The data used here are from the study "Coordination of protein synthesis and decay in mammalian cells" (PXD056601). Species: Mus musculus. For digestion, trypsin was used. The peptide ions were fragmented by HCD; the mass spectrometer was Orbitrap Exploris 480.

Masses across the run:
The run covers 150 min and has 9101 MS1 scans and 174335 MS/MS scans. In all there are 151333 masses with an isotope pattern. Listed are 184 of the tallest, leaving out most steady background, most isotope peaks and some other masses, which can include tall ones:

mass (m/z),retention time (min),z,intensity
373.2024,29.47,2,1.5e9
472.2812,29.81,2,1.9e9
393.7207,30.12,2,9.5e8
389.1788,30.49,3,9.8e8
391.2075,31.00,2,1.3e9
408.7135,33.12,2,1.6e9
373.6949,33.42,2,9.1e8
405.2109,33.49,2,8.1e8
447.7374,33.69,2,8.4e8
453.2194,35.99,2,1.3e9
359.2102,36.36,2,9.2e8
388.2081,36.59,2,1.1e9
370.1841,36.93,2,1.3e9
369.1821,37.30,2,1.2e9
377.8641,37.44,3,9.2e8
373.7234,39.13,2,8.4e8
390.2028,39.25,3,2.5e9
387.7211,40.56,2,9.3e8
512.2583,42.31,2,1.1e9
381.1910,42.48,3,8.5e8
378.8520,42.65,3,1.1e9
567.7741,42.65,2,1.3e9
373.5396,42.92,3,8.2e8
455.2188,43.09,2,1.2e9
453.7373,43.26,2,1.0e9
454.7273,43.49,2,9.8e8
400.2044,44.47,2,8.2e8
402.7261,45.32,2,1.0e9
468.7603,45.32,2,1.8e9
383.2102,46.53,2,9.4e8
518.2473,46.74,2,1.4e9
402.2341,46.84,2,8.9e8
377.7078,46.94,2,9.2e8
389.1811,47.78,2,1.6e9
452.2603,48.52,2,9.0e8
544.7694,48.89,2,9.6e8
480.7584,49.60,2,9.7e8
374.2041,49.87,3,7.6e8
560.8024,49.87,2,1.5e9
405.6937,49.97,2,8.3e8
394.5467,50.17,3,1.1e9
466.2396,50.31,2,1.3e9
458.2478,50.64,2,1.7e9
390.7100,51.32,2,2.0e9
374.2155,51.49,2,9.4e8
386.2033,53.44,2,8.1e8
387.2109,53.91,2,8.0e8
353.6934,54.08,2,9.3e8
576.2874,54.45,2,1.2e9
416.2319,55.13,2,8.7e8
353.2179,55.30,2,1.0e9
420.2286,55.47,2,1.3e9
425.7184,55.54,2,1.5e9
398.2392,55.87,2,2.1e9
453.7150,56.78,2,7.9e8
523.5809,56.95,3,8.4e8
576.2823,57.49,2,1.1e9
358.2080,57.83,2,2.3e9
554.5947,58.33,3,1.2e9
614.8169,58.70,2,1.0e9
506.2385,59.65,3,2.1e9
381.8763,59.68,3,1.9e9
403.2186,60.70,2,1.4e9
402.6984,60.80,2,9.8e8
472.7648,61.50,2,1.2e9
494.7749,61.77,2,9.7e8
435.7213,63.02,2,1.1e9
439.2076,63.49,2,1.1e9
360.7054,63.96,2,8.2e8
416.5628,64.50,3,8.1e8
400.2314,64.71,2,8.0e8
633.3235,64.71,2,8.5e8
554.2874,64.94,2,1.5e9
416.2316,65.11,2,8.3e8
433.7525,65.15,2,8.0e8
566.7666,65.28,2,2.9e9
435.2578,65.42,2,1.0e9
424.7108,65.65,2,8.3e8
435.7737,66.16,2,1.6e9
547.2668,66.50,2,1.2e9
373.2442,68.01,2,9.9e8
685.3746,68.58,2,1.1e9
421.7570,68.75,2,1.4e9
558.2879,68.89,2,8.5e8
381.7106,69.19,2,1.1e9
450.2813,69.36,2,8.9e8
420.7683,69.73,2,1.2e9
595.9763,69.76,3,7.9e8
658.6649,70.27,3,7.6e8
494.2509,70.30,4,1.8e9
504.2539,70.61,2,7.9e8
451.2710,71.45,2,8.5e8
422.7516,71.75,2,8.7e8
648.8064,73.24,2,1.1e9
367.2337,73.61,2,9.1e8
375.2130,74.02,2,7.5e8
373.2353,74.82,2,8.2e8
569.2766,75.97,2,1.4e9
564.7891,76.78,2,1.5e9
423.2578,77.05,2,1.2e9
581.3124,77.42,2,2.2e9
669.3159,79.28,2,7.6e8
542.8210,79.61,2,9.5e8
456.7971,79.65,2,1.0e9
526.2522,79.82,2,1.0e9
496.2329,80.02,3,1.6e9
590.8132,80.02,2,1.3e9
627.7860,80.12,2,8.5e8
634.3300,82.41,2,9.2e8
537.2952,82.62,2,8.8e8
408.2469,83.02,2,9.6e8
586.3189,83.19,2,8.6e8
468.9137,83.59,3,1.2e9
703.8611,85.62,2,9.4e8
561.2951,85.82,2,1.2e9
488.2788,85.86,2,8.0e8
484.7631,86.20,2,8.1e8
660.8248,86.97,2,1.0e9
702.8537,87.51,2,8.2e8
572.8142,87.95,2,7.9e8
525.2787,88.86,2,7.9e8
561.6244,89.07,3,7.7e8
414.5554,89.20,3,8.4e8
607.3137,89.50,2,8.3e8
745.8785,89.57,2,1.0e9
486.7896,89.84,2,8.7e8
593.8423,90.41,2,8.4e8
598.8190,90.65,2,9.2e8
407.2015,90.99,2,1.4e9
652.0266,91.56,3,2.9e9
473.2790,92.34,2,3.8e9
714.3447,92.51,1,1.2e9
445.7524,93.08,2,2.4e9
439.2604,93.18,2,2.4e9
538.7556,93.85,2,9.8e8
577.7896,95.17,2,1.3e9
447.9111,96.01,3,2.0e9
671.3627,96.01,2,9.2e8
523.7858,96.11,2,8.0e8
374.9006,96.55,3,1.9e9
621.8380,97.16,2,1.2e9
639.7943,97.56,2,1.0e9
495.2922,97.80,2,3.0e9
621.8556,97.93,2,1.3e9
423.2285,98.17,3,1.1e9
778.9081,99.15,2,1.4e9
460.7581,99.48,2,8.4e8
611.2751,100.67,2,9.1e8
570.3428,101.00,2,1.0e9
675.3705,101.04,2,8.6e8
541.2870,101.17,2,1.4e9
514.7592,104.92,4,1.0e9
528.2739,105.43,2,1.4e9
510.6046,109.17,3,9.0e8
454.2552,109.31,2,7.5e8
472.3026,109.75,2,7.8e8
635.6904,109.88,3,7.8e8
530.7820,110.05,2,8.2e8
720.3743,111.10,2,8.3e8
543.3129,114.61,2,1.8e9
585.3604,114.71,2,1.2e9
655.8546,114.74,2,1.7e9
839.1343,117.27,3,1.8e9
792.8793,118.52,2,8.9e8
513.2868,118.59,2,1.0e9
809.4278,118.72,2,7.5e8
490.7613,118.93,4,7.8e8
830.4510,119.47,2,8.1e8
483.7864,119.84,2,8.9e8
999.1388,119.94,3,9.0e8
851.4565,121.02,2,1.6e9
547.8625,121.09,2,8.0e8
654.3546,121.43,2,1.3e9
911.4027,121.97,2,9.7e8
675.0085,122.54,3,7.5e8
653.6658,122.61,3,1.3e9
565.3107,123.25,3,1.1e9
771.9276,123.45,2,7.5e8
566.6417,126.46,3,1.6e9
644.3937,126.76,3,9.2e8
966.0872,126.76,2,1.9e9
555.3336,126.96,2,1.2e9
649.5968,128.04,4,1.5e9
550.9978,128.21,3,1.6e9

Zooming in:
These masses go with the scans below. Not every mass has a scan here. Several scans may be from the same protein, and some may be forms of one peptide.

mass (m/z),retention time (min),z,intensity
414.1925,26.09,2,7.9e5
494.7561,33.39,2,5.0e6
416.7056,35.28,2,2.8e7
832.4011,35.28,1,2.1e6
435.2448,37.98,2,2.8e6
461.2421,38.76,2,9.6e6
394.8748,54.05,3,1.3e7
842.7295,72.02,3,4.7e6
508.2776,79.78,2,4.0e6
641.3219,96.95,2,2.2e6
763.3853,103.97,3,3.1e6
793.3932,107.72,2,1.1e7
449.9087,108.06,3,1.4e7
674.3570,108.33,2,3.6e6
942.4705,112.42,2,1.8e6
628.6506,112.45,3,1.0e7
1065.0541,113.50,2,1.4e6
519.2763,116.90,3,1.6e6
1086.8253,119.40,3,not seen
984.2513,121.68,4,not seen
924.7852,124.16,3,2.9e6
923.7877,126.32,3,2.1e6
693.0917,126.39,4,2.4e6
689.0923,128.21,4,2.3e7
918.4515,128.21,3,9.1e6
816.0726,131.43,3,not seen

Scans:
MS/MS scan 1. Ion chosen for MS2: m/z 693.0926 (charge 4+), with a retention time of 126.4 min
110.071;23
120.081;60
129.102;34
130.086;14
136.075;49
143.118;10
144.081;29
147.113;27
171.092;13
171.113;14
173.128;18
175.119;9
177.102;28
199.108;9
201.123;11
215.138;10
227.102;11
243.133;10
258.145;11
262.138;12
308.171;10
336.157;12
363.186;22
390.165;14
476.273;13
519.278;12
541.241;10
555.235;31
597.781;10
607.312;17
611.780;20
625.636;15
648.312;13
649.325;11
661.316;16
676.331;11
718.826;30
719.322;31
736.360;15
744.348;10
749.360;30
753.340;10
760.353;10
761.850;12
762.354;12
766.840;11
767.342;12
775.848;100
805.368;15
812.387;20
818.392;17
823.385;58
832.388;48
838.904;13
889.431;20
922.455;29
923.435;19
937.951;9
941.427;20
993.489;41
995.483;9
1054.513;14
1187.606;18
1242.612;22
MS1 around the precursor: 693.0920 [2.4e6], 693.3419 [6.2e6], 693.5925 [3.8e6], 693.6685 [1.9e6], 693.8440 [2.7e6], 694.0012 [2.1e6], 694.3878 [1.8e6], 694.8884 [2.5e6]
Putative IDs: {"IGHTGM[+15.9949]ETEHIVDNILAVSEMLSEK": "99%"}
Source protein: Ribosomal L1 domain-containing protein 1 (Rsl1d1, Q8BVY0)
Labelled peaks: 110.071 (imm(H)); 129.102 (y1-H2O+); 130.086 (y1-NH3+); 143.118 (a2+); 147.113 (y1+); 171.113 (b2+); 173.128 (internal-LS-CO); 201.123 (internal-LS); 258.145 (y2-H2O+); 308.171 (b3+); 363.186 (y3+); 476.273 (y4+); 555.235 (b10++); 607.312 (y5+); 611.780 (b11++); 661.316 (b12++); 718.826 (b13++); 719.322 (y6-NH3+); 736.360 (y6+); 766.840 (b14-H2O++); 767.342 (b14-NH3++); 775.848 (b14++); 805.368 (y7-H2O+); 823.385 (y7+); 832.388 (b15++); 922.455 (y8+); 993.489 (y9+)

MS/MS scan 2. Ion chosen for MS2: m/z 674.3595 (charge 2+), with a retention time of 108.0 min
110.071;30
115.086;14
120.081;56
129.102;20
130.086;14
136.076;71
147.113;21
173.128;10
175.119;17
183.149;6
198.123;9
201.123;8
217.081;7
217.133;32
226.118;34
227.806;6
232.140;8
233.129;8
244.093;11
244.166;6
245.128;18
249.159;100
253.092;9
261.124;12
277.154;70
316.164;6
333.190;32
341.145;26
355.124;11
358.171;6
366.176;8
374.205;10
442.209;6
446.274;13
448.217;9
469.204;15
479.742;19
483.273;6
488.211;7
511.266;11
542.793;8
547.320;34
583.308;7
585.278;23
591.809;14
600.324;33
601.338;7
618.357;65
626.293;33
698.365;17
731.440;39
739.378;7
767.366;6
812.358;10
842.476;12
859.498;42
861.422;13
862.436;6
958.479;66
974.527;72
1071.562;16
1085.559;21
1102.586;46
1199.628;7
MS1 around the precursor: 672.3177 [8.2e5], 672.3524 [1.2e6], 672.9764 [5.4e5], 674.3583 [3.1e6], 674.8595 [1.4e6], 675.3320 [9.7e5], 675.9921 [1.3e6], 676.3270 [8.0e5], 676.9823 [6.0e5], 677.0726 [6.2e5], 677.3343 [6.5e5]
Putative IDs: {"IYLPYLHDWK": "99%"}
Source protein: Tumor susceptibility gene 101 protein (Tsg101, Q61187)
Labelled peaks: 110.071 (imm(H)); 129.102 (y1-H2O+); 130.086 (y1-NH3+); 136.076 (imm(Y)); 147.113 (y1+); 249.159 (a2+); 277.154 (b2+); 316.164 (y2-NH3+); 333.190 (y2+); 366.176 (internal-LHD); 374.205 (internal-YLP); 448.217 (y3+); 479.742 (y7++); 511.266 (internal-PYLH); 585.278 (y4+); 626.293 (internal-PYLHD); 698.365 (y5+); 861.422 (y6+); 958.479 (y7+); 1071.562 (y8+)

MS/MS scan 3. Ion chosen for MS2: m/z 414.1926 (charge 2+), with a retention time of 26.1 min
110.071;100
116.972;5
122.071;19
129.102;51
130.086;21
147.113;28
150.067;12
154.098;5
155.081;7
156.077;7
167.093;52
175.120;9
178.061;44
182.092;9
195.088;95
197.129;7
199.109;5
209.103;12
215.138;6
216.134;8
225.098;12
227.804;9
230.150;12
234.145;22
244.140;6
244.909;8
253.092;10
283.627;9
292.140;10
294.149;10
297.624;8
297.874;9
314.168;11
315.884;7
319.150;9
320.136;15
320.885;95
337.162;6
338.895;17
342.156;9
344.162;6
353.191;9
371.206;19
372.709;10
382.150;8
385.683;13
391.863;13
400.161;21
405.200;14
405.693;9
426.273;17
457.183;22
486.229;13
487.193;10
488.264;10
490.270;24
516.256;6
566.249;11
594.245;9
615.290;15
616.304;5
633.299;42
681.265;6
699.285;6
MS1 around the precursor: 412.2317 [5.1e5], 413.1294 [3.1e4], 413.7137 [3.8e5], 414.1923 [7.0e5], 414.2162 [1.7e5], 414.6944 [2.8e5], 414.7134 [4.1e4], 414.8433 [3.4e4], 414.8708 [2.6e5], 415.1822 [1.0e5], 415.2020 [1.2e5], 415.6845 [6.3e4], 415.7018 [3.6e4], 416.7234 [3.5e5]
Putative IDs: {"GHFDHSK": "99%"}
Source protein: Surfeit locus protein 1 (Surf1, P09925)
Labelled peaks: 110.071 (imm(H)); 129.102 (y1-H2O+); 130.086 (y1-NH3+); 147.113 (y1+); 167.093 (a2+); 195.088 (b2+); 216.134 (y2-H2O+); 225.098 (internal-HS); 234.145 (y2+); 253.092 (internal-DH); 297.624 (b5++); 342.156 (b3+); 353.191 (y3-H2O+); 371.206 (y3+); 385.683 (y6++); 400.161 (internal-HFD); 457.183 (b4+); 486.229 (y4+); 487.193 (internal-FDHS); 566.249 (a5+); 594.245 (b5+); 615.290 (y5-H2O+); 633.299 (y5+)

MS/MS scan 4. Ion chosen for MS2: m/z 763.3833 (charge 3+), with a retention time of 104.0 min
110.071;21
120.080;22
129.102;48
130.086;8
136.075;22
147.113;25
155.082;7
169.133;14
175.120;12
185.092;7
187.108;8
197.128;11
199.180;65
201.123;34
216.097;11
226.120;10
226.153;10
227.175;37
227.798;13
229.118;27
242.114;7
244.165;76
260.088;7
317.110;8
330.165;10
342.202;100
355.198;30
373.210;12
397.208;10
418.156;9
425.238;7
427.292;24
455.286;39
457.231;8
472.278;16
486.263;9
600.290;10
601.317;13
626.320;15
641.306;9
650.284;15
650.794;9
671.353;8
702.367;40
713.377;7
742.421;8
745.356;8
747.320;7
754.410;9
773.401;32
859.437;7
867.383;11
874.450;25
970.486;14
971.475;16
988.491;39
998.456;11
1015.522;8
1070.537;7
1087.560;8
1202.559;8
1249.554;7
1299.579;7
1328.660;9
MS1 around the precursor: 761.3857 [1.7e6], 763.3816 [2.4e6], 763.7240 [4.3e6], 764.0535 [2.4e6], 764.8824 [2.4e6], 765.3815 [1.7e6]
Putative IDs: {"IIDIIDTTGSGDVNTATEVEPK": "90%"}
Source protein: Tripeptidyl-peptidase 2 (Tpp2, Q64514)
Labelled peaks: 129.102 (y1-H2O+); 130.086 (y1-NH3+); 147.113 (y1+); 187.108 (y3++); 199.180 (a2+); 201.123 (internal-ID-CO); 216.097 (internal-NT); 226.153 (y2-H2O+); 227.175 (b2+); 229.118 (internal-ID); 244.165 (y2+); 260.088 (internal-SGD); 317.110 (internal-GSGD); 330.165 (internal-IDT); 342.202 (b3+); 355.198 (y3-H2O+); 373.210 (y3+); 427.292 (a4+); 455.286 (b4+); 457.231 (internal-DIID); 472.278 (y4+); 601.317 (y5+); 702.367 (y6+); 773.401 (y7+); 874.450 (y8+); 970.486 (y9-H2O+); 971.475 (y9-NH3+); 988.491 (y9+); 1070.537 (y10-NH3+); 1087.560 (y10+)

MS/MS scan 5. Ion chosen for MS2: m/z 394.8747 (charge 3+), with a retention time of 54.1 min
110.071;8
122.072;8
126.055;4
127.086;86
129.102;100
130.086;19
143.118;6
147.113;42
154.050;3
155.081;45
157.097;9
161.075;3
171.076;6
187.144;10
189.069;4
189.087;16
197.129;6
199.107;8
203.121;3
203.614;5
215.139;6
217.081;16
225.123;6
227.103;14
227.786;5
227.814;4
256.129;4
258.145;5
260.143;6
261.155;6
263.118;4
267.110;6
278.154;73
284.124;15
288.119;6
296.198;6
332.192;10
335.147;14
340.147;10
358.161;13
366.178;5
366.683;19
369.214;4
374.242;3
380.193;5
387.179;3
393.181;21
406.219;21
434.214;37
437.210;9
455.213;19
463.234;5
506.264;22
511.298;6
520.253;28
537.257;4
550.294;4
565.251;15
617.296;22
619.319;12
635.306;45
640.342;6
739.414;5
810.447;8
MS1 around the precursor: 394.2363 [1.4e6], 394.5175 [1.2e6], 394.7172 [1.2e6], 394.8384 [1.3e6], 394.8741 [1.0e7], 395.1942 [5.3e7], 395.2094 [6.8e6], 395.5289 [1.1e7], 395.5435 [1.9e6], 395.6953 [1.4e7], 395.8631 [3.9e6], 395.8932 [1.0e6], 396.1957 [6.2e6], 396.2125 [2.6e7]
Putative IDs: no reliable match

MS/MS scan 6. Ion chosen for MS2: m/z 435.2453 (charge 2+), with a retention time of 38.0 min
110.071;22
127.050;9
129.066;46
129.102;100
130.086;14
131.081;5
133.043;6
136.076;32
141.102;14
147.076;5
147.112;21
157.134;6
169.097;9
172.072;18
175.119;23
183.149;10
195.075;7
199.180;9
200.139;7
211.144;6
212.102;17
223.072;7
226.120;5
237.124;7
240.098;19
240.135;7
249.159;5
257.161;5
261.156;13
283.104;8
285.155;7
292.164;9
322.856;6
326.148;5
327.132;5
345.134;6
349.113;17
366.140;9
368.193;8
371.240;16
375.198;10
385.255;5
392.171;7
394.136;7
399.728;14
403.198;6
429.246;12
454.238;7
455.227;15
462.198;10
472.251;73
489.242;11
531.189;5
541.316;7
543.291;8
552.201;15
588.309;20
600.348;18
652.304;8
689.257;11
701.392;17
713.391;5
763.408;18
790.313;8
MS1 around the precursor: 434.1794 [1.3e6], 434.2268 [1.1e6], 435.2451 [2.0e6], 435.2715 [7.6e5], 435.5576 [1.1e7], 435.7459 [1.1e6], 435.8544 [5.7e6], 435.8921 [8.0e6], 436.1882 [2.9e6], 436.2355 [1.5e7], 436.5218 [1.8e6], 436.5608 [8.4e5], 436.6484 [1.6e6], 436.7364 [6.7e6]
Putative IDs: {"APLVNNNK": "99%"}
Source protein: Origin recognition complex subunit 2 (Orc2, Q60862)
Labelled peaks: 129.102 (y1-H2O+); 130.086 (y1-NH3+); 141.102 (a2+); 147.112 (y1+); 169.097 (b2+); 261.156 (y2+); 375.198 (y3+); 399.728 (y7++); 489.242 (y4+); 588.309 (y5+); 701.392 (y6+)
Looks chimeric with: IIEC[+57.0215]THC[+57.0215]GC[+57.0215]R [z=3] - 175.119 (y1+); 392.171 (y3+); 552.201 (y4+); 689.257 (y5+); 790.313 (y6+)

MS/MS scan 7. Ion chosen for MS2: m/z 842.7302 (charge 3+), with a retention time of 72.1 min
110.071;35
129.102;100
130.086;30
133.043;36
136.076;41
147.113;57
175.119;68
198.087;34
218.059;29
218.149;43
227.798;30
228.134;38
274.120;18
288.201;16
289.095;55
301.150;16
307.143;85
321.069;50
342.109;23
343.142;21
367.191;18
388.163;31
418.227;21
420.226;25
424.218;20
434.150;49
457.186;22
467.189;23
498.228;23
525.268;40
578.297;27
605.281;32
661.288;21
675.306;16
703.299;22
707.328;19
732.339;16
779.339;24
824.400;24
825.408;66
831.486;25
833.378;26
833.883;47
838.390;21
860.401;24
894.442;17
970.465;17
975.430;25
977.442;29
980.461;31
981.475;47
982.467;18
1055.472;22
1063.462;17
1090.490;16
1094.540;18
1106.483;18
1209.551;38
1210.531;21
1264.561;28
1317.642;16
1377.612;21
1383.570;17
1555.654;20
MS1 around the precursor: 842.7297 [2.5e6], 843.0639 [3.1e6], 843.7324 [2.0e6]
Putative IDs: {"GC[+57.0215]ALADHLLHTQPHDGAAAGDAEAK": "90%"}
Source protein: Tripeptidyl-peptidase 2 (Tpp2, Q64514)
Labelled peaks: 110.071 (imm(H)); 129.102 (y1-H2O+); 130.086 (y1-NH3+); 133.043 (imm(C(cam))); 147.113 (y1+); 218.059 (b2+); 218.149 (y2+); 289.095 (b3+); 418.227 (y4+); 605.281 (y13++); 732.339 (y8+); 779.339 (y16-H2O++); 833.883 (b15++); 838.390 (b8+); 860.401 (y10+); 975.430 (y11+); 1090.490 (b22++); 1209.551 (y13+); 1317.642 (b12+)

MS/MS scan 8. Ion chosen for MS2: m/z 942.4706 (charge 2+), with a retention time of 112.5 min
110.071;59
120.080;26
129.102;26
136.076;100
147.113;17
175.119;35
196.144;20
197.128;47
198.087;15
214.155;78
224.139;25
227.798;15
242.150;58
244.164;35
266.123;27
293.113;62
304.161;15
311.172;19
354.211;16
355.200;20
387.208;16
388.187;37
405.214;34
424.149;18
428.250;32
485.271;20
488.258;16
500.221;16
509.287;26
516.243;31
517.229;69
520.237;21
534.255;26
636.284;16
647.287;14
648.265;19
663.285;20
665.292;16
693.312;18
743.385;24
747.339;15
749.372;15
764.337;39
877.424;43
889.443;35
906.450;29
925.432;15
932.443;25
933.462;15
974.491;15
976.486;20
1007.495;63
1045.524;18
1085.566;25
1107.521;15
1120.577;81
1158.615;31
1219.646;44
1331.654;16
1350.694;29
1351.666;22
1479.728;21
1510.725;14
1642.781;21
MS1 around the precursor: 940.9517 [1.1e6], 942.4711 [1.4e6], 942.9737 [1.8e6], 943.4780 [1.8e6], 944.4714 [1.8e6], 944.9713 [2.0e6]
Putative IDs: {"QLYEMVLTYSFHQPK": "99%"}
Source protein: Tripeptidyl-peptidase 2 (Tpp2, Q64514)
Labelled peaks: 110.071 (imm(H)); 120.080 (imm(F)); 129.102 (y1-H2O+); 136.076 (imm(Y)); 147.113 (y1+); 214.155 (a2+); 224.139 (b2-H2O+); 242.150 (b2+); 244.164 (y2+); 266.123 (internal-HQ); 293.113 (internal-YE); 354.211 (y3-H2O+); 355.200 (y3-NH3+); 388.187 (b3-NH3+); 405.214 (b3+); 500.221 (internal-SFHQ); 509.287 (y4+); 516.243 (b4-H2O+); 517.229 (b4-NH3+); 534.255 (b4+); 647.287 (b5-H2O+); 648.265 (b5-NH3+); 665.292 (b5+); 743.385 (y6+); 747.339 (b6-NH3+); 906.450 (y7+); 933.462 (prec-H2O++); 1007.495 (y8+); 1120.577 (y9+); 1219.646 (y10+); 1350.694 (y11+); 1479.728 (y12+); 1642.781 (y13+)

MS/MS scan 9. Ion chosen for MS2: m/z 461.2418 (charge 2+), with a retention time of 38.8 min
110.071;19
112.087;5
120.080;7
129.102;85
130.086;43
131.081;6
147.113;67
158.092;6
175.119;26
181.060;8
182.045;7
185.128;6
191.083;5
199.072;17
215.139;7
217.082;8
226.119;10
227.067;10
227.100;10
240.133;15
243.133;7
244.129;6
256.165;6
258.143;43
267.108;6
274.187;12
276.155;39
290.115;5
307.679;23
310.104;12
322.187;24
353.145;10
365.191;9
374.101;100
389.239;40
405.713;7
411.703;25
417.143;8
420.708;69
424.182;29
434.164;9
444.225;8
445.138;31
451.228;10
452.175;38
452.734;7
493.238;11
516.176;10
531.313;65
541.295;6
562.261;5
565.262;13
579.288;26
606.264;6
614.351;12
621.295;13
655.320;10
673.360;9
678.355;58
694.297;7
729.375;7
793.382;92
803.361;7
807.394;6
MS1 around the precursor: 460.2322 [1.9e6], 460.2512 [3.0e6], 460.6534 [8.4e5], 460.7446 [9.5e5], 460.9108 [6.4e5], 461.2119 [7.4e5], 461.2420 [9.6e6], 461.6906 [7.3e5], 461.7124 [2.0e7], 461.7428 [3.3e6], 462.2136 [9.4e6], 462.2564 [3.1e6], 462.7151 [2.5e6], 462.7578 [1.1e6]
Putative IDs: {"KDVQEFR": "99%"}
Source protein: Ribosomal L1 domain-containing protein 1 (Rsl1d1, Q8BVY0)
Labelled peaks: 112.087 (imm(R-NH3)); 120.080 (imm(F)); 158.092 (y1-NH3+); 175.119 (y1+); 226.119 (b2-H2O+); 227.100 (b2-NH3+); 244.129 (b2+); 322.187 (y2+); 451.228 (y3+); 452.734 (prec-NH3++); 562.261 (y4-NH3+); 579.288 (y4+); 678.355 (y5+); 793.382 (y6+)

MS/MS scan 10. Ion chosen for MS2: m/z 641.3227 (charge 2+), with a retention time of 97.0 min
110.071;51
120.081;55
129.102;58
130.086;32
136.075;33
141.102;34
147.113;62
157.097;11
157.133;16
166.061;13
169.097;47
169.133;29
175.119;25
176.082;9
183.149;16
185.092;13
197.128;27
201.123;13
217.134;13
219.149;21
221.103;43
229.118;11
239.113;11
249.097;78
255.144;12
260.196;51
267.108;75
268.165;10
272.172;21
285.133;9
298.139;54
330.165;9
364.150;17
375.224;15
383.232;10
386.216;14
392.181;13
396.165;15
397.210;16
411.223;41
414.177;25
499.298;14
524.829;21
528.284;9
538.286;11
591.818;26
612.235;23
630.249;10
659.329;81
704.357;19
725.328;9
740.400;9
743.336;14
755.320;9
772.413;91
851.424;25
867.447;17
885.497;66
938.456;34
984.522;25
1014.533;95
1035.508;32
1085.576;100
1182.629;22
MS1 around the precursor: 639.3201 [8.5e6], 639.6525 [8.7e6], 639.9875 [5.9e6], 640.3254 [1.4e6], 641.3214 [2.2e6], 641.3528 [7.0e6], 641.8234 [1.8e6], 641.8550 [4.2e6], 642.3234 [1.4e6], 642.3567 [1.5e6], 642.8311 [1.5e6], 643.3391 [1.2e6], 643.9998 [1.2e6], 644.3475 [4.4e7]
Putative IDs: {"FVPSFSAEIER": "90%"}
Source protein: Origin recognition complex subunit 2 (Orc2, Q60862)
Labelled peaks: 120.081 (imm(F)); 175.119 (y1+); 219.149 (a2+); 704.357 (y6+); 851.424 (y7+); 938.456 (y8+); 1035.508 (y9+)
Looks chimeric with: VPAELIC[+57.0215]LNPR [z=2] - 197.128 (b2+); 268.165 (b3+); 272.172 (y2+); 386.216 (y3+); 397.210 (b4+); 499.298 (y4+); 659.329 (y5+); 772.413 (y6+); 885.497 (y7+); 1014.533 (y8+); 1085.576 (y9+); 1182.629 (y10+)

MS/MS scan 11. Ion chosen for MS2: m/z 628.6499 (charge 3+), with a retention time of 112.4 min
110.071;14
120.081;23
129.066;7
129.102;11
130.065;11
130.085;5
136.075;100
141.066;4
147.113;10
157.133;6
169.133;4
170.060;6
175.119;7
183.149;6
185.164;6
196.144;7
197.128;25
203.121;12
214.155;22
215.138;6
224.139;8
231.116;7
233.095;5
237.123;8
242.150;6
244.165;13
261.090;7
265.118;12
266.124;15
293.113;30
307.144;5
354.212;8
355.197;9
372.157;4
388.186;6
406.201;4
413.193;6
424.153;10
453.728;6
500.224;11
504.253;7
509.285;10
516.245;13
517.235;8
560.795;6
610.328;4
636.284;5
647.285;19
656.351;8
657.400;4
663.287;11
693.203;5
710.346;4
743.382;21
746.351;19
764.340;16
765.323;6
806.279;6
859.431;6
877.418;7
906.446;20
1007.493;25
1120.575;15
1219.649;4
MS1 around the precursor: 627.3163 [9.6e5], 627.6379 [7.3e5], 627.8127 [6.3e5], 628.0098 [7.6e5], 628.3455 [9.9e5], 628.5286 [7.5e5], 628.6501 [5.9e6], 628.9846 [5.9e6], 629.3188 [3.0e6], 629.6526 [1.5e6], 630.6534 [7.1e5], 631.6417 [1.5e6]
Same neutral mass as scan 8, in a different charge state and at about the same time. The peaks in common include scan 8's y1+, y2+, y4+, y6+, y7+, y8+, y9+ and y10+.
Putative IDs: {"QLYEMVLTYSFHQPK": "99%"}
Source protein: Tripeptidyl-peptidase 2 (Tpp2, Q64514)
Labelled peaks: 110.071 (imm(H)); 120.081 (imm(F)); 129.102 (y1-H2O+); 130.085 (y1-NH3+); 136.075 (imm(Y)); 147.113 (y1+); 197.128 (internal-LT-H2O); 203.121 (internal-MV-CO); 214.155 (a2+); 215.138 (internal-LT); 224.139 (b2-H2O+); 231.116 (internal-MV); 233.095 (internal-EM-CO); 237.123 (internal-TY-CO); 242.150 (b2+); 244.165 (y2+); 261.090 (internal-EM); 265.118 (internal-TY); 266.124 (internal-HQ); 293.113 (internal-YE); 354.212 (y3-H2O+); 355.197 (y3-NH3+); 388.186 (b3-NH3+); 413.193 (internal-FHQ); 424.153 (internal-YEM); 453.728 (y7++); 500.224 (internal-SFHQ); 504.253 (y8++); 509.285 (y4+); 516.245 (b4-H2O+); 517.235 (b4-NH3+); 560.795 (y9++); 610.328 (y10++); 647.285 (b5-H2O+); 656.351 (y5+); 743.382 (y6+); 746.351 (b6-H2O+); 859.431 (b7-H2O+); 906.446 (y7+); 1007.493 (y8+); 1120.575 (y9+); 1219.649 (y10+)

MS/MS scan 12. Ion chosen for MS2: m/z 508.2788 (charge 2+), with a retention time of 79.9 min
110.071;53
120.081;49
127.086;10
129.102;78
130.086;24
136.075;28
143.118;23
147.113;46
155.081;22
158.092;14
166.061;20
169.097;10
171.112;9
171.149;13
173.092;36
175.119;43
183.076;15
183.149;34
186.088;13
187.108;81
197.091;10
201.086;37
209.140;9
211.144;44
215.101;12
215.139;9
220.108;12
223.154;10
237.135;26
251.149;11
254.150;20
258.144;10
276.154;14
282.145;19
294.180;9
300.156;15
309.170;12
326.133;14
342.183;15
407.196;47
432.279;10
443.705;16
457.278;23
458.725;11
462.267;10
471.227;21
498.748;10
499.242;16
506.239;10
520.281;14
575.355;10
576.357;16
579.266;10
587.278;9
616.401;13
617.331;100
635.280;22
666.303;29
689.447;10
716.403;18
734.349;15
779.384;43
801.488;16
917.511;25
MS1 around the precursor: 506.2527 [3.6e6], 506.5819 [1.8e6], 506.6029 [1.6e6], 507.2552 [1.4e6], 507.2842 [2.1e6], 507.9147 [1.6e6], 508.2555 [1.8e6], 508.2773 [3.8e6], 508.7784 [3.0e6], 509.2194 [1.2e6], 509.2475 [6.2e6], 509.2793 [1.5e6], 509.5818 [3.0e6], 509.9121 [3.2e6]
Putative IDs: {"EAVVPIMEK": "99%"}
Source protein: Lysosomal thioesterase PPT2 (Ppt2, O35448)
Labelled peaks: 129.102 (y1-H2O+); 130.086 (y1-NH3+); 147.113 (y1+); 173.092 (a2+); 183.076 (b2-H2O+); 201.086 (b2+); 258.144 (y2-H2O+); 276.154 (y2+); 282.145 (b3-H2O+); 300.156 (b3+); 309.170 (y5++); 342.183 (internal-PIM); 407.196 (y3+); 471.227 (internal-PIME); 520.281 (y4+); 617.331 (y5+); 716.403 (y6+)

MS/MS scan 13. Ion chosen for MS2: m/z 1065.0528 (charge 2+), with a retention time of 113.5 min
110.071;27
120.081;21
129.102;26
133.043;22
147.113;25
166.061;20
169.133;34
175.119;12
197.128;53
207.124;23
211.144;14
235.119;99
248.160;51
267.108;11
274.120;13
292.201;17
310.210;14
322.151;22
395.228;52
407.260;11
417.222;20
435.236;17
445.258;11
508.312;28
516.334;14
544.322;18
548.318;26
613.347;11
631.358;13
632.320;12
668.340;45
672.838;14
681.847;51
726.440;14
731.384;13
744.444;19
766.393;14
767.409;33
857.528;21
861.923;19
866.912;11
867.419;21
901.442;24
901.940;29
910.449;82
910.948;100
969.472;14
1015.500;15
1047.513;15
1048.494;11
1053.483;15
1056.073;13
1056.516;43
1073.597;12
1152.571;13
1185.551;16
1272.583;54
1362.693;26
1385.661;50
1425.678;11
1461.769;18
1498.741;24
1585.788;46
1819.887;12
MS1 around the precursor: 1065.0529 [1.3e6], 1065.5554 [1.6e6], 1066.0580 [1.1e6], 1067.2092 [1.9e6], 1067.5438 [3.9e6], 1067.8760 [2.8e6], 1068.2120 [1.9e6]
Putative IDs: {"VPLPHSILSESSDVC[+57.0215]LFTK": "99%"}
Source protein: Ribosomal L1 domain-containing protein 1 (Rsl1d1, Q8BVY0)
Labelled peaks: 110.071 (imm(H)); 120.081 (imm(F)); 129.102 (y1-H2O+); 133.043 (imm(C(cam))); 147.113 (y1+); 169.133 (a2+); 197.128 (b2+); 207.124 (internal-PH-CO); 211.144 (internal-PL); 235.119 (internal-PH); 248.160 (y2+); 274.120 (internal-C[+57.0215]L); 292.201 (b3-H2O+); 310.210 (b3+); 322.151 (internal-PHS); 395.228 (y3+); 407.260 (b4+); 435.236 (internal-LPHS); 445.258 (internal-PLPH); 508.312 (y4+); 544.322 (b5+); 548.318 (internal-PHSIL); 613.347 (b6-H2O+); 631.358 (b6+); 668.340 (y5+); 672.838 (b13-H2O++); 681.847 (b13++); 726.440 (b7-H2O+); 731.384 (b14++); 744.444 (b7+); 767.409 (y6+); 857.528 (b8+); 861.923 (y15++); 901.442 (y16-H2O++); 901.940 (y16-NH3++); 910.449 (y16++); 910.948 (y16++ M+1); 969.472 (y8+); 1015.500 (y18++); 1056.516 (y9+); 1073.597 (b10+); 1185.551 (y10+); 1272.583 (y11+); 1362.693 (b13+); 1385.661 (y12+); 1461.769 (b14+); 1498.741 (y13+); 1585.788 (y14+); 1819.887 (y16+)

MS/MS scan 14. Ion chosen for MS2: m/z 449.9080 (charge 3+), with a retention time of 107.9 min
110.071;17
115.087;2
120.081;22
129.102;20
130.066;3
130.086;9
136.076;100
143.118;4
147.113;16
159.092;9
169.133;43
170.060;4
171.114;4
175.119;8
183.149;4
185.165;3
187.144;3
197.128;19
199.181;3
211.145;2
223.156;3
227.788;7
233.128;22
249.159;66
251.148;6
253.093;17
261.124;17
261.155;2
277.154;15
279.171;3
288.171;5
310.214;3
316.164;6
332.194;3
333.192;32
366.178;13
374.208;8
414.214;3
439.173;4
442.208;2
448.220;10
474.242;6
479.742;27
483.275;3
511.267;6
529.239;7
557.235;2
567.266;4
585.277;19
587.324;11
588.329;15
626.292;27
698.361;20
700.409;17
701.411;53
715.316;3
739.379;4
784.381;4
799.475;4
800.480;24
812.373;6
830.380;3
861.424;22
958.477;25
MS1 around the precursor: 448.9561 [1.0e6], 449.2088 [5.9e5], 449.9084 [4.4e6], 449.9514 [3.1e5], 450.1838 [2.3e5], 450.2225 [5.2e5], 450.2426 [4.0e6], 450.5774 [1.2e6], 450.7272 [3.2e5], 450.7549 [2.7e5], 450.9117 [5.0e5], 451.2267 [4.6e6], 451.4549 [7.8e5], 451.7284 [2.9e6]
The same neutral mass as scan 2, at another charge and at about the same time. The peaks in common include that scan's y1+, y2+, y3+, y4+, y5+, y6+, y7+ and y7++.
Putative IDs: {"IYLPYLHDWK": "99%"}
Source protein: Tumor susceptibility gene 101 protein (Tsg101, Q61187)
Labelled peaks: 110.071 (imm(H)); 129.102 (y1-H2O+); 130.086 (y1-NH3+); 136.076 (imm(Y)); 147.113 (y1+); 159.092 (imm(W)); 183.149 (internal-LP-CO); 211.145 (internal-LP); 223.156 (internal-LH-CO); 233.128 (internal-PY-CO); 249.159 (a2+); 251.148 (internal-LH); 253.093 (internal-HD); 261.124 (internal-PY); 277.154 (b2+); 316.164 (y2-NH3+); 333.192 (y2+); 366.178 (internal-LHD); 374.208 (internal-YLP); 414.214 (internal-YLH); 439.173 (internal-HDW); 448.220 (y3+); 479.742 (y7++); 511.267 (internal-PYLH); 529.239 (internal-YLHD); 567.266 (y4-H2O+); 585.277 (y4+); 626.292 (internal-PYLHD); 698.361 (y5+); 812.373 (internal-PYLHDW); 861.424 (y6+); 958.477 (y7+)

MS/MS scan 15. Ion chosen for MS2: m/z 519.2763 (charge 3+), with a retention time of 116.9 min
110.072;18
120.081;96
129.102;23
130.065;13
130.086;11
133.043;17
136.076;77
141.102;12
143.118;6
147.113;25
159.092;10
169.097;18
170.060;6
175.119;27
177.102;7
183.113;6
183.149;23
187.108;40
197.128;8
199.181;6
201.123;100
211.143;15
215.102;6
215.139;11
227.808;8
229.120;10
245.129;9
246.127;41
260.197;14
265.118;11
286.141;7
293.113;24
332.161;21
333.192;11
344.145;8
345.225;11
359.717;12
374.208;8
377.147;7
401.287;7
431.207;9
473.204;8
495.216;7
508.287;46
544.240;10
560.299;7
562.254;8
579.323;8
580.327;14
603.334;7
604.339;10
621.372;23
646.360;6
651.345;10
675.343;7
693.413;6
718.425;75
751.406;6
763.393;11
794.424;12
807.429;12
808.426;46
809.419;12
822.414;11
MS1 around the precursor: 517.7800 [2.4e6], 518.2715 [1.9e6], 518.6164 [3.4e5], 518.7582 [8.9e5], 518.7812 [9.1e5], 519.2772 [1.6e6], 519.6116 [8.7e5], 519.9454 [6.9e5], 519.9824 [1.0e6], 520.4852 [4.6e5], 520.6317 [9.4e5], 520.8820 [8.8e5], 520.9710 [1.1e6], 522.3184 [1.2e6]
Putative IDs: {"ETYPAYLPLYVAR": "98%"}
Source protein: Tripeptidyl-peptidase 2 (Tpp2, Q64514)
Labelled peaks: 136.076 (imm(Y)); 175.119 (y1+); 332.161 (internal-YPA); 345.225 (y3+); 359.717 (y6++); 374.208 (internal-YLP); 473.204 (b4-H2O+); 508.287 (y4+); 544.240 (b5-H2O+); 562.254 (b5+); 621.372 (y5+); 718.425 (y6+)

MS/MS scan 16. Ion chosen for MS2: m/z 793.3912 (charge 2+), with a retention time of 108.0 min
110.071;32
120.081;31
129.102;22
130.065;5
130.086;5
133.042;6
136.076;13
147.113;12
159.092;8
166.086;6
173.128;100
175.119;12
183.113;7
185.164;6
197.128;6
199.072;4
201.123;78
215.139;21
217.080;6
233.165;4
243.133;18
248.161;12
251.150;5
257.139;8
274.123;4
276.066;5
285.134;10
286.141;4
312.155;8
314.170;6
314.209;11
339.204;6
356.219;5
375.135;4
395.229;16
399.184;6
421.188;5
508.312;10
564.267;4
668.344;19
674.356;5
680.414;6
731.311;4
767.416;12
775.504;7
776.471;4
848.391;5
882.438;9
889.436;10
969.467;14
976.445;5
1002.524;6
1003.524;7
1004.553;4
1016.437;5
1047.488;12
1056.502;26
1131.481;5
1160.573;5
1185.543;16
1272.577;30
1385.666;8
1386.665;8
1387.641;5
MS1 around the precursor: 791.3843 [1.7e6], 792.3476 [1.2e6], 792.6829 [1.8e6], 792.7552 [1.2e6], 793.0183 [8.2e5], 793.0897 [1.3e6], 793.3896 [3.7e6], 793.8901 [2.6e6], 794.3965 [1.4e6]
Compared with scan 13, this peptide measures about 543.32 Da lighter. Shared peaks include that scan's y4+, y5+, y6+, y8+, y9+, y10+, y11+ and y12+. Moved by the same mass: that scan's b7+ to 201.123 (b2+ here), b8+ to 314.209 (b3+ here).
Putative IDs: {"SILSESSDVC[+57.0215]LFTK": "99%"}
Source protein: Ribosomal L1 domain-containing protein 1 (Rsl1d1, Q8BVY0)
Labelled peaks: 120.081 (imm(F)); 129.102 (y1-H2O+); 130.086 (y1-NH3+); 133.042 (imm(C(cam))); 147.113 (y1+); 173.128 (a2+); 183.113 (b2-H2O+); 199.072 (internal-SE-H2O); 201.123 (b2+); 217.080 (internal-SE); 248.161 (y2+); 274.123 (internal-C[+57.0215]L); 314.209 (b3+); 375.135 (internal-DVC[+57.0215]); 395.229 (y3+); 421.188 (internal-C[+57.0215]LF); 508.312 (y4+); 668.344 (y5+); 767.416 (y6+); 882.438 (y7+); 969.467 (y8+); 1056.502 (y9+); 1185.543 (y10+); 1272.577 (y11+); 1385.666 (y12+); 1386.665 (y12+ M+1)

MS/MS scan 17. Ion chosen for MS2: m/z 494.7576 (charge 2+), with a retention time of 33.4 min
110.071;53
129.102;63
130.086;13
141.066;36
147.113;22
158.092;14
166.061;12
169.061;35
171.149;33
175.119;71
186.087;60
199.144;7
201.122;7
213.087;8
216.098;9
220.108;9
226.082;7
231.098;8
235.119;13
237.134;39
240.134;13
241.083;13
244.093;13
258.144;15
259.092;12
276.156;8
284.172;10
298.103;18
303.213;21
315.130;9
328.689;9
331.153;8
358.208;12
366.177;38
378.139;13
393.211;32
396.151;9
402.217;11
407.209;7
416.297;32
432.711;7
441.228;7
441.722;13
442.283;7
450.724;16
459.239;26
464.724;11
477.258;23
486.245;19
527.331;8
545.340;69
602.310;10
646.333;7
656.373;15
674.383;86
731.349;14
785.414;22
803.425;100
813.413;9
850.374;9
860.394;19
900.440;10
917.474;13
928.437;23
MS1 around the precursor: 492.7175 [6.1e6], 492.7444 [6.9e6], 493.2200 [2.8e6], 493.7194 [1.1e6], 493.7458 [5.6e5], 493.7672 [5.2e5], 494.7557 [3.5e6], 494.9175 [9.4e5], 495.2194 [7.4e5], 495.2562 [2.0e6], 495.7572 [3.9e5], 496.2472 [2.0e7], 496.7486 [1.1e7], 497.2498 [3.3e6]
Putative IDs: {"ANEEELKR": "99%"}
Source protein: 26S proteasome non-ATPase regulatory subunit 6 (Psmd6, Q99JI4)
Labelled peaks: 158.092 (a2+); 169.061 (b2-NH3+); 175.119 (y1+); 186.087 (b2+); 216.098 (internal-NE-CO); 226.082 (internal-NE-H2O); 231.098 (internal-EE-CO); 241.083 (internal-EE-H2O); 244.093 (internal-NE); 259.092 (internal-EE); 298.103 (b3-NH3+); 303.213 (y2+); 315.130 (b3+); 328.689 (y5-H2O++); 393.211 (y6-H2O++); 402.217 (y6++); 416.297 (y3+); 450.724 (y7-NH3++); 459.239 (y7++); 486.245 (prec-NH3++); 527.331 (y4-H2O+); 545.340 (y4+); 656.373 (y5-H2O+); 674.383 (y5+); 785.414 (y6-H2O+); 803.425 (y6+); 900.440 (y7-NH3+); 917.474 (y7+)

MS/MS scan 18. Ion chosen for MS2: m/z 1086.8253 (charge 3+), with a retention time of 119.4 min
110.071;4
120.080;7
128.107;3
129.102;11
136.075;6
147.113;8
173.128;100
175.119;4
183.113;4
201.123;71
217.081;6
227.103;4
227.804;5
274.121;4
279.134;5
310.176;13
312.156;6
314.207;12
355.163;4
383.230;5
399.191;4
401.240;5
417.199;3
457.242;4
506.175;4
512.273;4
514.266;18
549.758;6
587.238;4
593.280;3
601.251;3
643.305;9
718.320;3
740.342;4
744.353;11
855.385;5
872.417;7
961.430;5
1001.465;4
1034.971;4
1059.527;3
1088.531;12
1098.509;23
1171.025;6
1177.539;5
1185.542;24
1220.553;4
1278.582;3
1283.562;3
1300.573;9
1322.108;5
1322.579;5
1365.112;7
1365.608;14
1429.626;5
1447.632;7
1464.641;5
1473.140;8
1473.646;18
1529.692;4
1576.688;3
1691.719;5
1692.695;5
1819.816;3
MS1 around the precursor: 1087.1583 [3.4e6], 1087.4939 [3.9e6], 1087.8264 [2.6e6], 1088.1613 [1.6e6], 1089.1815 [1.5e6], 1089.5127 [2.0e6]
Against scan 16, this peptide measures about 1672.69 Da heavier. The peaks in common include that scan's b2+, b3+ and y1+.
Putative IDs: {"SILSESSDVC[+57.0215]LFTKDEFDSPEQTEGFYK": "99%"}
Source protein: Ribosomal L1 domain-containing protein 1 (Rsl1d1, Q8BVY0)
Labelled peaks: 120.080 (imm(F)); 129.102 (y1-H2O+); 136.075 (imm(Y)); 147.113 (y1+); 173.128 (a2+); 183.113 (b2-H2O+); 201.123 (b2+); 217.081 (internal-SE); 227.103 (internal-PE); 274.121 (internal-C[+57.0215]L); 310.176 (y2+); 314.207 (b3+); 355.163 (internal-PEQ); 383.230 (b4-H2O+); 401.240 (b4+); 417.199 (internal-LSES); 457.242 (y3+); 512.273 (b5-H2O+); 514.266 (y4+); 549.758 (y9++); 593.280 (y10++); 643.305 (y5+); 744.353 (y6+); 855.385 (y7-NH3+); 872.417 (y7+); 1001.465 (y8+); 1098.509 (y9+); 1171.025 (y19++); 1185.542 (y10+); 1220.553 (y20++); 1283.562 (y11-NH3+); 1300.573 (y11+); 1365.112 (y23++); 1365.608 (y23++ M+1); 1429.626 (y24++); 1447.632 (y12+); 1464.641 (y25-NH3++); 1473.140 (y25++); 1473.646 (y25++ M+1); 1529.692 (y26++); 1576.688 (y13+); 1691.719 (y14+); 1819.816 (y15+)

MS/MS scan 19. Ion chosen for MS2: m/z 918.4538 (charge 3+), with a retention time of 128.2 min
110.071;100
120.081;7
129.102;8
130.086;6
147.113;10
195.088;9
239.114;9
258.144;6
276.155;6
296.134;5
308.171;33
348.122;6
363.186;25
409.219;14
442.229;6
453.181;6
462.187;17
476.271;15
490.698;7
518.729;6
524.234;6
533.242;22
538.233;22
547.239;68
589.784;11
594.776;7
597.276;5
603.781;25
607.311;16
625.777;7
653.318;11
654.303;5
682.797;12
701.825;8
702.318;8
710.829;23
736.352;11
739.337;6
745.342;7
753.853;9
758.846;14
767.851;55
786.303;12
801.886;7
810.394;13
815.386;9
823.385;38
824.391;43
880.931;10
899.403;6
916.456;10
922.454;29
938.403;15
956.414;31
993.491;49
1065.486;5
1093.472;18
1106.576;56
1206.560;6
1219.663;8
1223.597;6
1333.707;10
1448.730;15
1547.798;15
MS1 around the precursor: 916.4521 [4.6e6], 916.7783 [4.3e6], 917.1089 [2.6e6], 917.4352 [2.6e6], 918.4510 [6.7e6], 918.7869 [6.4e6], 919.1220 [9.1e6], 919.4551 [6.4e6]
Relative to scan 1, this peptide measures about 16.00 Da lighter. The peaks in common include scan 1's y1+, y3+, y4+, y5+, y6+, y7+, y8+ and y9+. Shifted by that mass, divided by the ion's charge: scan 1's b10++ to 547.239, b11++ to 603.781, b12++ to 653.318, b13++ to 710.829, b14++ to 767.851.
Putative IDs: {"IGHTGMETEHIVDNILAVSEMLSEK": "99%"}
Source protein: Ribosomal L1 domain-containing protein 1 (Rsl1d1, Q8BVY0)
Labelled peaks: 110.071 (imm(H)); 129.102 (y1-H2O+); 130.086 (y1-NH3+); 147.113 (y1+); 195.088 (internal-GH); 239.114 (internal-HT); 258.144 (y2-H2O+); 276.155 (y2+); 296.134 (internal-GHT); 308.171 (b3+); 348.122 (internal-SEM); 363.186 (y3+); 409.219 (b4+); 442.229 (internal-IVDN); 476.271 (y4+); 538.233 (b10-H2O++); 547.239 (b10++); 594.776 (b11-H2O++); 597.276 (b6+); 603.781 (b11++); 607.311 (y5+); 653.318 (b12++); 701.825 (b13-H2O++); 710.829 (b13++); 736.352 (y6+); 758.846 (b14-H2O++); 767.851 (b14++); 815.386 (b15-H2O++); 823.385 (y7+); 824.391 (b15++); 880.931 (b16++); 916.456 (b17++); 922.454 (y8+); 938.403 (b9-H2O+); 956.414 (b9+); 993.491 (y9+); 1093.472 (b10+); 1106.576 (y10+); 1206.560 (b11+); 1219.663 (y11+); 1223.597 (y22++); 1333.707 (y12+); 1448.730 (y13+); 1547.798 (y14+)

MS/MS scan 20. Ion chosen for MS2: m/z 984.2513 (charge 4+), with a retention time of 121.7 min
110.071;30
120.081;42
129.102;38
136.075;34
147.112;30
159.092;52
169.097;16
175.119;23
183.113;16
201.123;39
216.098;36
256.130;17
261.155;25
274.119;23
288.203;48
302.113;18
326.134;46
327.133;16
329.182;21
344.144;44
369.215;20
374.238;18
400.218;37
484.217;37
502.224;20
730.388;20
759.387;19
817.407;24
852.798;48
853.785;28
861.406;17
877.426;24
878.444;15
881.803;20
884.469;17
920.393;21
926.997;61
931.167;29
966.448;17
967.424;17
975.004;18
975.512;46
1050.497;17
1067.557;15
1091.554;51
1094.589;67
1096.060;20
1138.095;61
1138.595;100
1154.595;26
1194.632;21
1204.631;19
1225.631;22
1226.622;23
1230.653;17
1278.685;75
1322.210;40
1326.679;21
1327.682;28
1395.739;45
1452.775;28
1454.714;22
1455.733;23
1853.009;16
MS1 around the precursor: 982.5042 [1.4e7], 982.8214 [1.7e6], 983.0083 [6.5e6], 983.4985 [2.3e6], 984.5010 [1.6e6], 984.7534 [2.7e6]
Putative IDs: {"EVDWSQNTAIFSPAISPTHPGEGLVLRPLC[+57.0215]TADLNK": "90%"}
Source protein: Glucosamine 6-phosphate N-acetyltransferase (Gnpnat1, Q9JK38)
Labelled peaks: 110.071 (imm(H)); 120.081 (imm(F)); 129.102 (y1-H2O+); 147.112 (y1+); 159.092 (imm(W)); 169.097 (internal-PA); 201.123 (a2+); 216.098 (internal-SQ); 256.130 (internal-SPA); 261.155 (y2+); 274.119 (internal-WS); 302.113 (internal-DW); 326.134 (b3-H2O+); 344.144 (b3+); 369.215 (internal-SPAI); 374.238 (y3+); 400.218 (internal-NTAI); 852.798 (y24+++); 881.803 (y25+++); 926.997 (y17++); 1094.589 (y20++); 1138.095 (y21++); 1138.595 (y21++ M+1); 1194.632 (y22++); 1278.685 (y24++); 1322.210 (y25++); 1395.739 (y26++); 1853.009 (y17+)

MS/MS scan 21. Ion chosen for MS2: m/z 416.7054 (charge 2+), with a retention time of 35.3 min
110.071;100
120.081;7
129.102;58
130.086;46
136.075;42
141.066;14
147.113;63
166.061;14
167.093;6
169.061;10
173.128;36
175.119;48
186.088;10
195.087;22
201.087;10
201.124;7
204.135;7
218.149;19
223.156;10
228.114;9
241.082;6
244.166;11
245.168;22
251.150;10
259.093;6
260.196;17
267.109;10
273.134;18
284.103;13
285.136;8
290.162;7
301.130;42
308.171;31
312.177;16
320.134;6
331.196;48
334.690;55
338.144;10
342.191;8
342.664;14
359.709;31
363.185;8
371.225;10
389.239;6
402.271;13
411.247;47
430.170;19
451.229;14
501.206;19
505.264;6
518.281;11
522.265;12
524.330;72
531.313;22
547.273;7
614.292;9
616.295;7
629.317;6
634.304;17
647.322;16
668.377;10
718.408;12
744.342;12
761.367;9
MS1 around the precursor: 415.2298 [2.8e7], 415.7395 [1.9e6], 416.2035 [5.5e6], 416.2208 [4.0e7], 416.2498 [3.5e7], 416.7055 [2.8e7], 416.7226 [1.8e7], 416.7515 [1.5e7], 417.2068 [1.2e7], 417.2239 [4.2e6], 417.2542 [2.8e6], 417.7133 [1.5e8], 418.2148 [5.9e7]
Relative to scan 17, this peptide measures about 156.10 Da lighter. Shared peaks include that scan's b2+. Shifted by that mass: that scan's y2+ to 147.113 (y1+ here), y3+ to 260.196 (y2+ here), y4+ to 389.239 (y3+ here), y5+ to 518.281 (y4+ here), y6+ to 647.322 (y5+ here).
Putative IDs: {"ANEEELK": "99%"}
Source protein: 26S proteasome non-ATPase regulatory subunit 6 (Psmd6, Q99JI4)
Labelled peaks: 129.102 (y1-H2O+); 130.086 (y1-NH3+); 147.113 (y1+); 169.061 (b2-NH3+); 186.088 (b2+); 260.196 (y2+); 371.225 (y3-H2O+); 389.239 (y3+); 518.281 (y4+); 629.317 (y5-H2O+); 647.322 (y5+); 744.342 (y6-NH3+); 761.367 (y6+)
Looks chimeric with: YHEALAK [z=2] - 218.149 (y2+); 301.130 (b2+); 402.271 (y4+); 430.170 (b3+); 501.206 (b4+); 531.313 (y5+); 614.292 (b5+); 668.377 (y6+)

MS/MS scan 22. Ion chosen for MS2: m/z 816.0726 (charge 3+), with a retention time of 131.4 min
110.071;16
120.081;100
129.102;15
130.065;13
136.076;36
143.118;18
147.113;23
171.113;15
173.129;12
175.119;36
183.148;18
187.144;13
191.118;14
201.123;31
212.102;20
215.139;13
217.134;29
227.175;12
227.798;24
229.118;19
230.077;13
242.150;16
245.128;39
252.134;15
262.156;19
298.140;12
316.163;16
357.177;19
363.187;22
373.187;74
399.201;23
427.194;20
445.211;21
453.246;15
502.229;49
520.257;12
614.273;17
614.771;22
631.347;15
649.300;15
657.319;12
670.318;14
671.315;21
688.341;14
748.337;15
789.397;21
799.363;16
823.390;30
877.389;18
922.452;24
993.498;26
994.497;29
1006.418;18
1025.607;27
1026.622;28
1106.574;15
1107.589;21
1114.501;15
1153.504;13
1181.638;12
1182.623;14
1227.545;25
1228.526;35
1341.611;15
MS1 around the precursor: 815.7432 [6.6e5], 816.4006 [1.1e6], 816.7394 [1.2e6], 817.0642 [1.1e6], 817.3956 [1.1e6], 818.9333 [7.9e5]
Against scan 19, the neutral mass is about 307.14 Da lighter. Recurring here: scan 19's y1+, y3+, y7+, y8+, y9+ and y10+. Moved by the same mass, divided by the ion's charge: that scan's b14++ to 614.273 (b11++ here).
Putative IDs: {"TGMETEHIVDNILAVSEMLSEK": "80%"}
Source protein: Ribosomal L1 domain-containing protein 1 (Rsl1d1, Q8BVY0), if the peptide is right
Labelled peaks: 110.071 (imm(H)); 129.102 (y1-H2O+); 147.113 (y1+); 363.187 (y3+); 614.273 (b11++); 614.771 (b11++ M+1); 823.390 (y7+); 922.452 (y8+); 993.498 (y9+); 994.497 (y9+ M+1); 1106.574 (y10+); 1227.545 (b11+)

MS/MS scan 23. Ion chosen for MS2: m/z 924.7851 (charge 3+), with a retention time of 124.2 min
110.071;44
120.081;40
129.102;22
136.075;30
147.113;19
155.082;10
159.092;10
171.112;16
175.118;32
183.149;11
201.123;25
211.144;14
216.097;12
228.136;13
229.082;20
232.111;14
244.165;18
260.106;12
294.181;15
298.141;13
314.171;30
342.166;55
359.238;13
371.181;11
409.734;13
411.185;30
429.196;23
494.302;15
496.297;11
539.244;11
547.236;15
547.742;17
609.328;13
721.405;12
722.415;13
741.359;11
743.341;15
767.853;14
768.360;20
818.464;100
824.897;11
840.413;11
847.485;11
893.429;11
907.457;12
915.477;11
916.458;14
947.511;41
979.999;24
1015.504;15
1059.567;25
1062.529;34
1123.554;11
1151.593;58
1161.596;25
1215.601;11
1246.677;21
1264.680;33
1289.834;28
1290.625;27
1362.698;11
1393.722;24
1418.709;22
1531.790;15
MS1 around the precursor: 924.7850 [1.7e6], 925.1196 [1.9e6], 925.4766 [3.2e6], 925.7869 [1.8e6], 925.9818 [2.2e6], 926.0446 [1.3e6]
Putative IDs: {"IGHTGMETEHIVDNILAVSEM[+15.9949]LSEK at M+3": "25%"}
Source protein: Ribosomal L1 domain-containing protein 1 (Rsl1d1, Q8BVY0), if the peptide is right
Labelled peaks: 110.071 (imm(H)); 129.102 (y1-H2O+); 147.113 (y1+); 171.112 (b2+); 411.185 (y7-H2O++); 547.236 (b10++); 547.742 (b10++ M+1); 609.328 (y11-H2O++); 767.853 (b14++); 768.360 (b14++ M+1); 907.457 (y16++); 916.458 (b17++)

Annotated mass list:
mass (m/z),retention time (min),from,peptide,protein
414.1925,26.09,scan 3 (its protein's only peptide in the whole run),GHFDHSK,Surf1 (rests on one peptide)
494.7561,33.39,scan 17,ANEEELKR,Psmd6
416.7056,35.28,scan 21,ANEEELK,Psmd6
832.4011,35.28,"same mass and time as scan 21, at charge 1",ANEEELK,Psmd6
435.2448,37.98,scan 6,APLVNNNK,Orc2
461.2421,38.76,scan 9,KDVQEFR,Rsl1d1
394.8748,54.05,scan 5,unlabelled,-
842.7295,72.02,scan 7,GC[+57.0215]ALADHLLHTQPHDGAAAGDAEAK,Tpp2
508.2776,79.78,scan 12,EAVVPIMEK,Ppt2
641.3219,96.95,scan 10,FVPSFSAEIER,Orc2
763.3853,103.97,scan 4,IIDIIDTTGSGDVNTATEVEPK,Tpp2
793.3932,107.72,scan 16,SILSESSDVC[+57.0215]LFTK,Rsl1d1
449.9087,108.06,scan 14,IYLPYLHDWK,Tsg101
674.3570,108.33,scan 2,IYLPYLHDWK,Tsg101
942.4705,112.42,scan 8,QLYEMVLTYSFHQPK,Tpp2
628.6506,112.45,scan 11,QLYEMVLTYSFHQPK,Tpp2
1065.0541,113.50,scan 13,VPLPHSILSESSDVC[+57.0215]LFTK,Rsl1d1
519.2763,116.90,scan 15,ETYPAYLPLYVAR,Tpp2
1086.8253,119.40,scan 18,SILSESSDVC[+57.0215]LFTKDEFDSPEQTEGFYK,Rsl1d1
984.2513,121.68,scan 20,EVDWSQNTAIFSPAISPTHPGEGLVLRPLC[+57.0215]TADLNK,Gnpnat1
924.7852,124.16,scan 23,IGHTGMETEHIVDNILAVSEM[+15.9949]LSEK at M+3 (only a guess),"Rsl1d1, if the peptide is right"
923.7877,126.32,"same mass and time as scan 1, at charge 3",IGHTGM[+15.9949]ETEHIVDNILAVSEMLSEK,Rsl1d1
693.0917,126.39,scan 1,IGHTGM[+15.9949]ETEHIVDNILAVSEMLSEK,Rsl1d1
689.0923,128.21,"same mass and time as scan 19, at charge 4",IGHTGMETEHIVDNILAVSEMLSEK,Rsl1d1
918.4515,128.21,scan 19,IGHTGMETEHIVDNILAVSEMLSEK,Rsl1d1
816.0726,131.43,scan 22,TGMETEHIVDNILAVSEMLSEK (uncertain),"Rsl1d1, if the peptide is right"

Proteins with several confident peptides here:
- Scans 1, 9, 13, 16, 18 and 19: 5 peptides of Ribosomal L1 domain-containing protein 1 (Rsl1d1, Q8BVY0). These scans cover residues 82-114, 215-239 and 414-420 of its 452 residues. Scans 22 and 23 may belong here too.
- Scans 4, 7, 8, 11 and 15: 4 peptides of Tripeptidyl-peptidase 2 (Tpp2, Q64514). These scans cover residues 64-85, 818-832, 1060-1072 and 1141-1165 of its 1262 residues.
- Scans 6 and 10: 2 peptides of Origin recognition complex subunit 2 (Orc2, Q60862). These scans cover residues 147-154 and 278-288 of its 576 residues.
- Scans 17 and 21: 2 peptides of 26S proteasome non-ATPase regulatory subunit 6 (Psmd6, Q99JI4). These scans cover residues 76-83 of its 389 residues.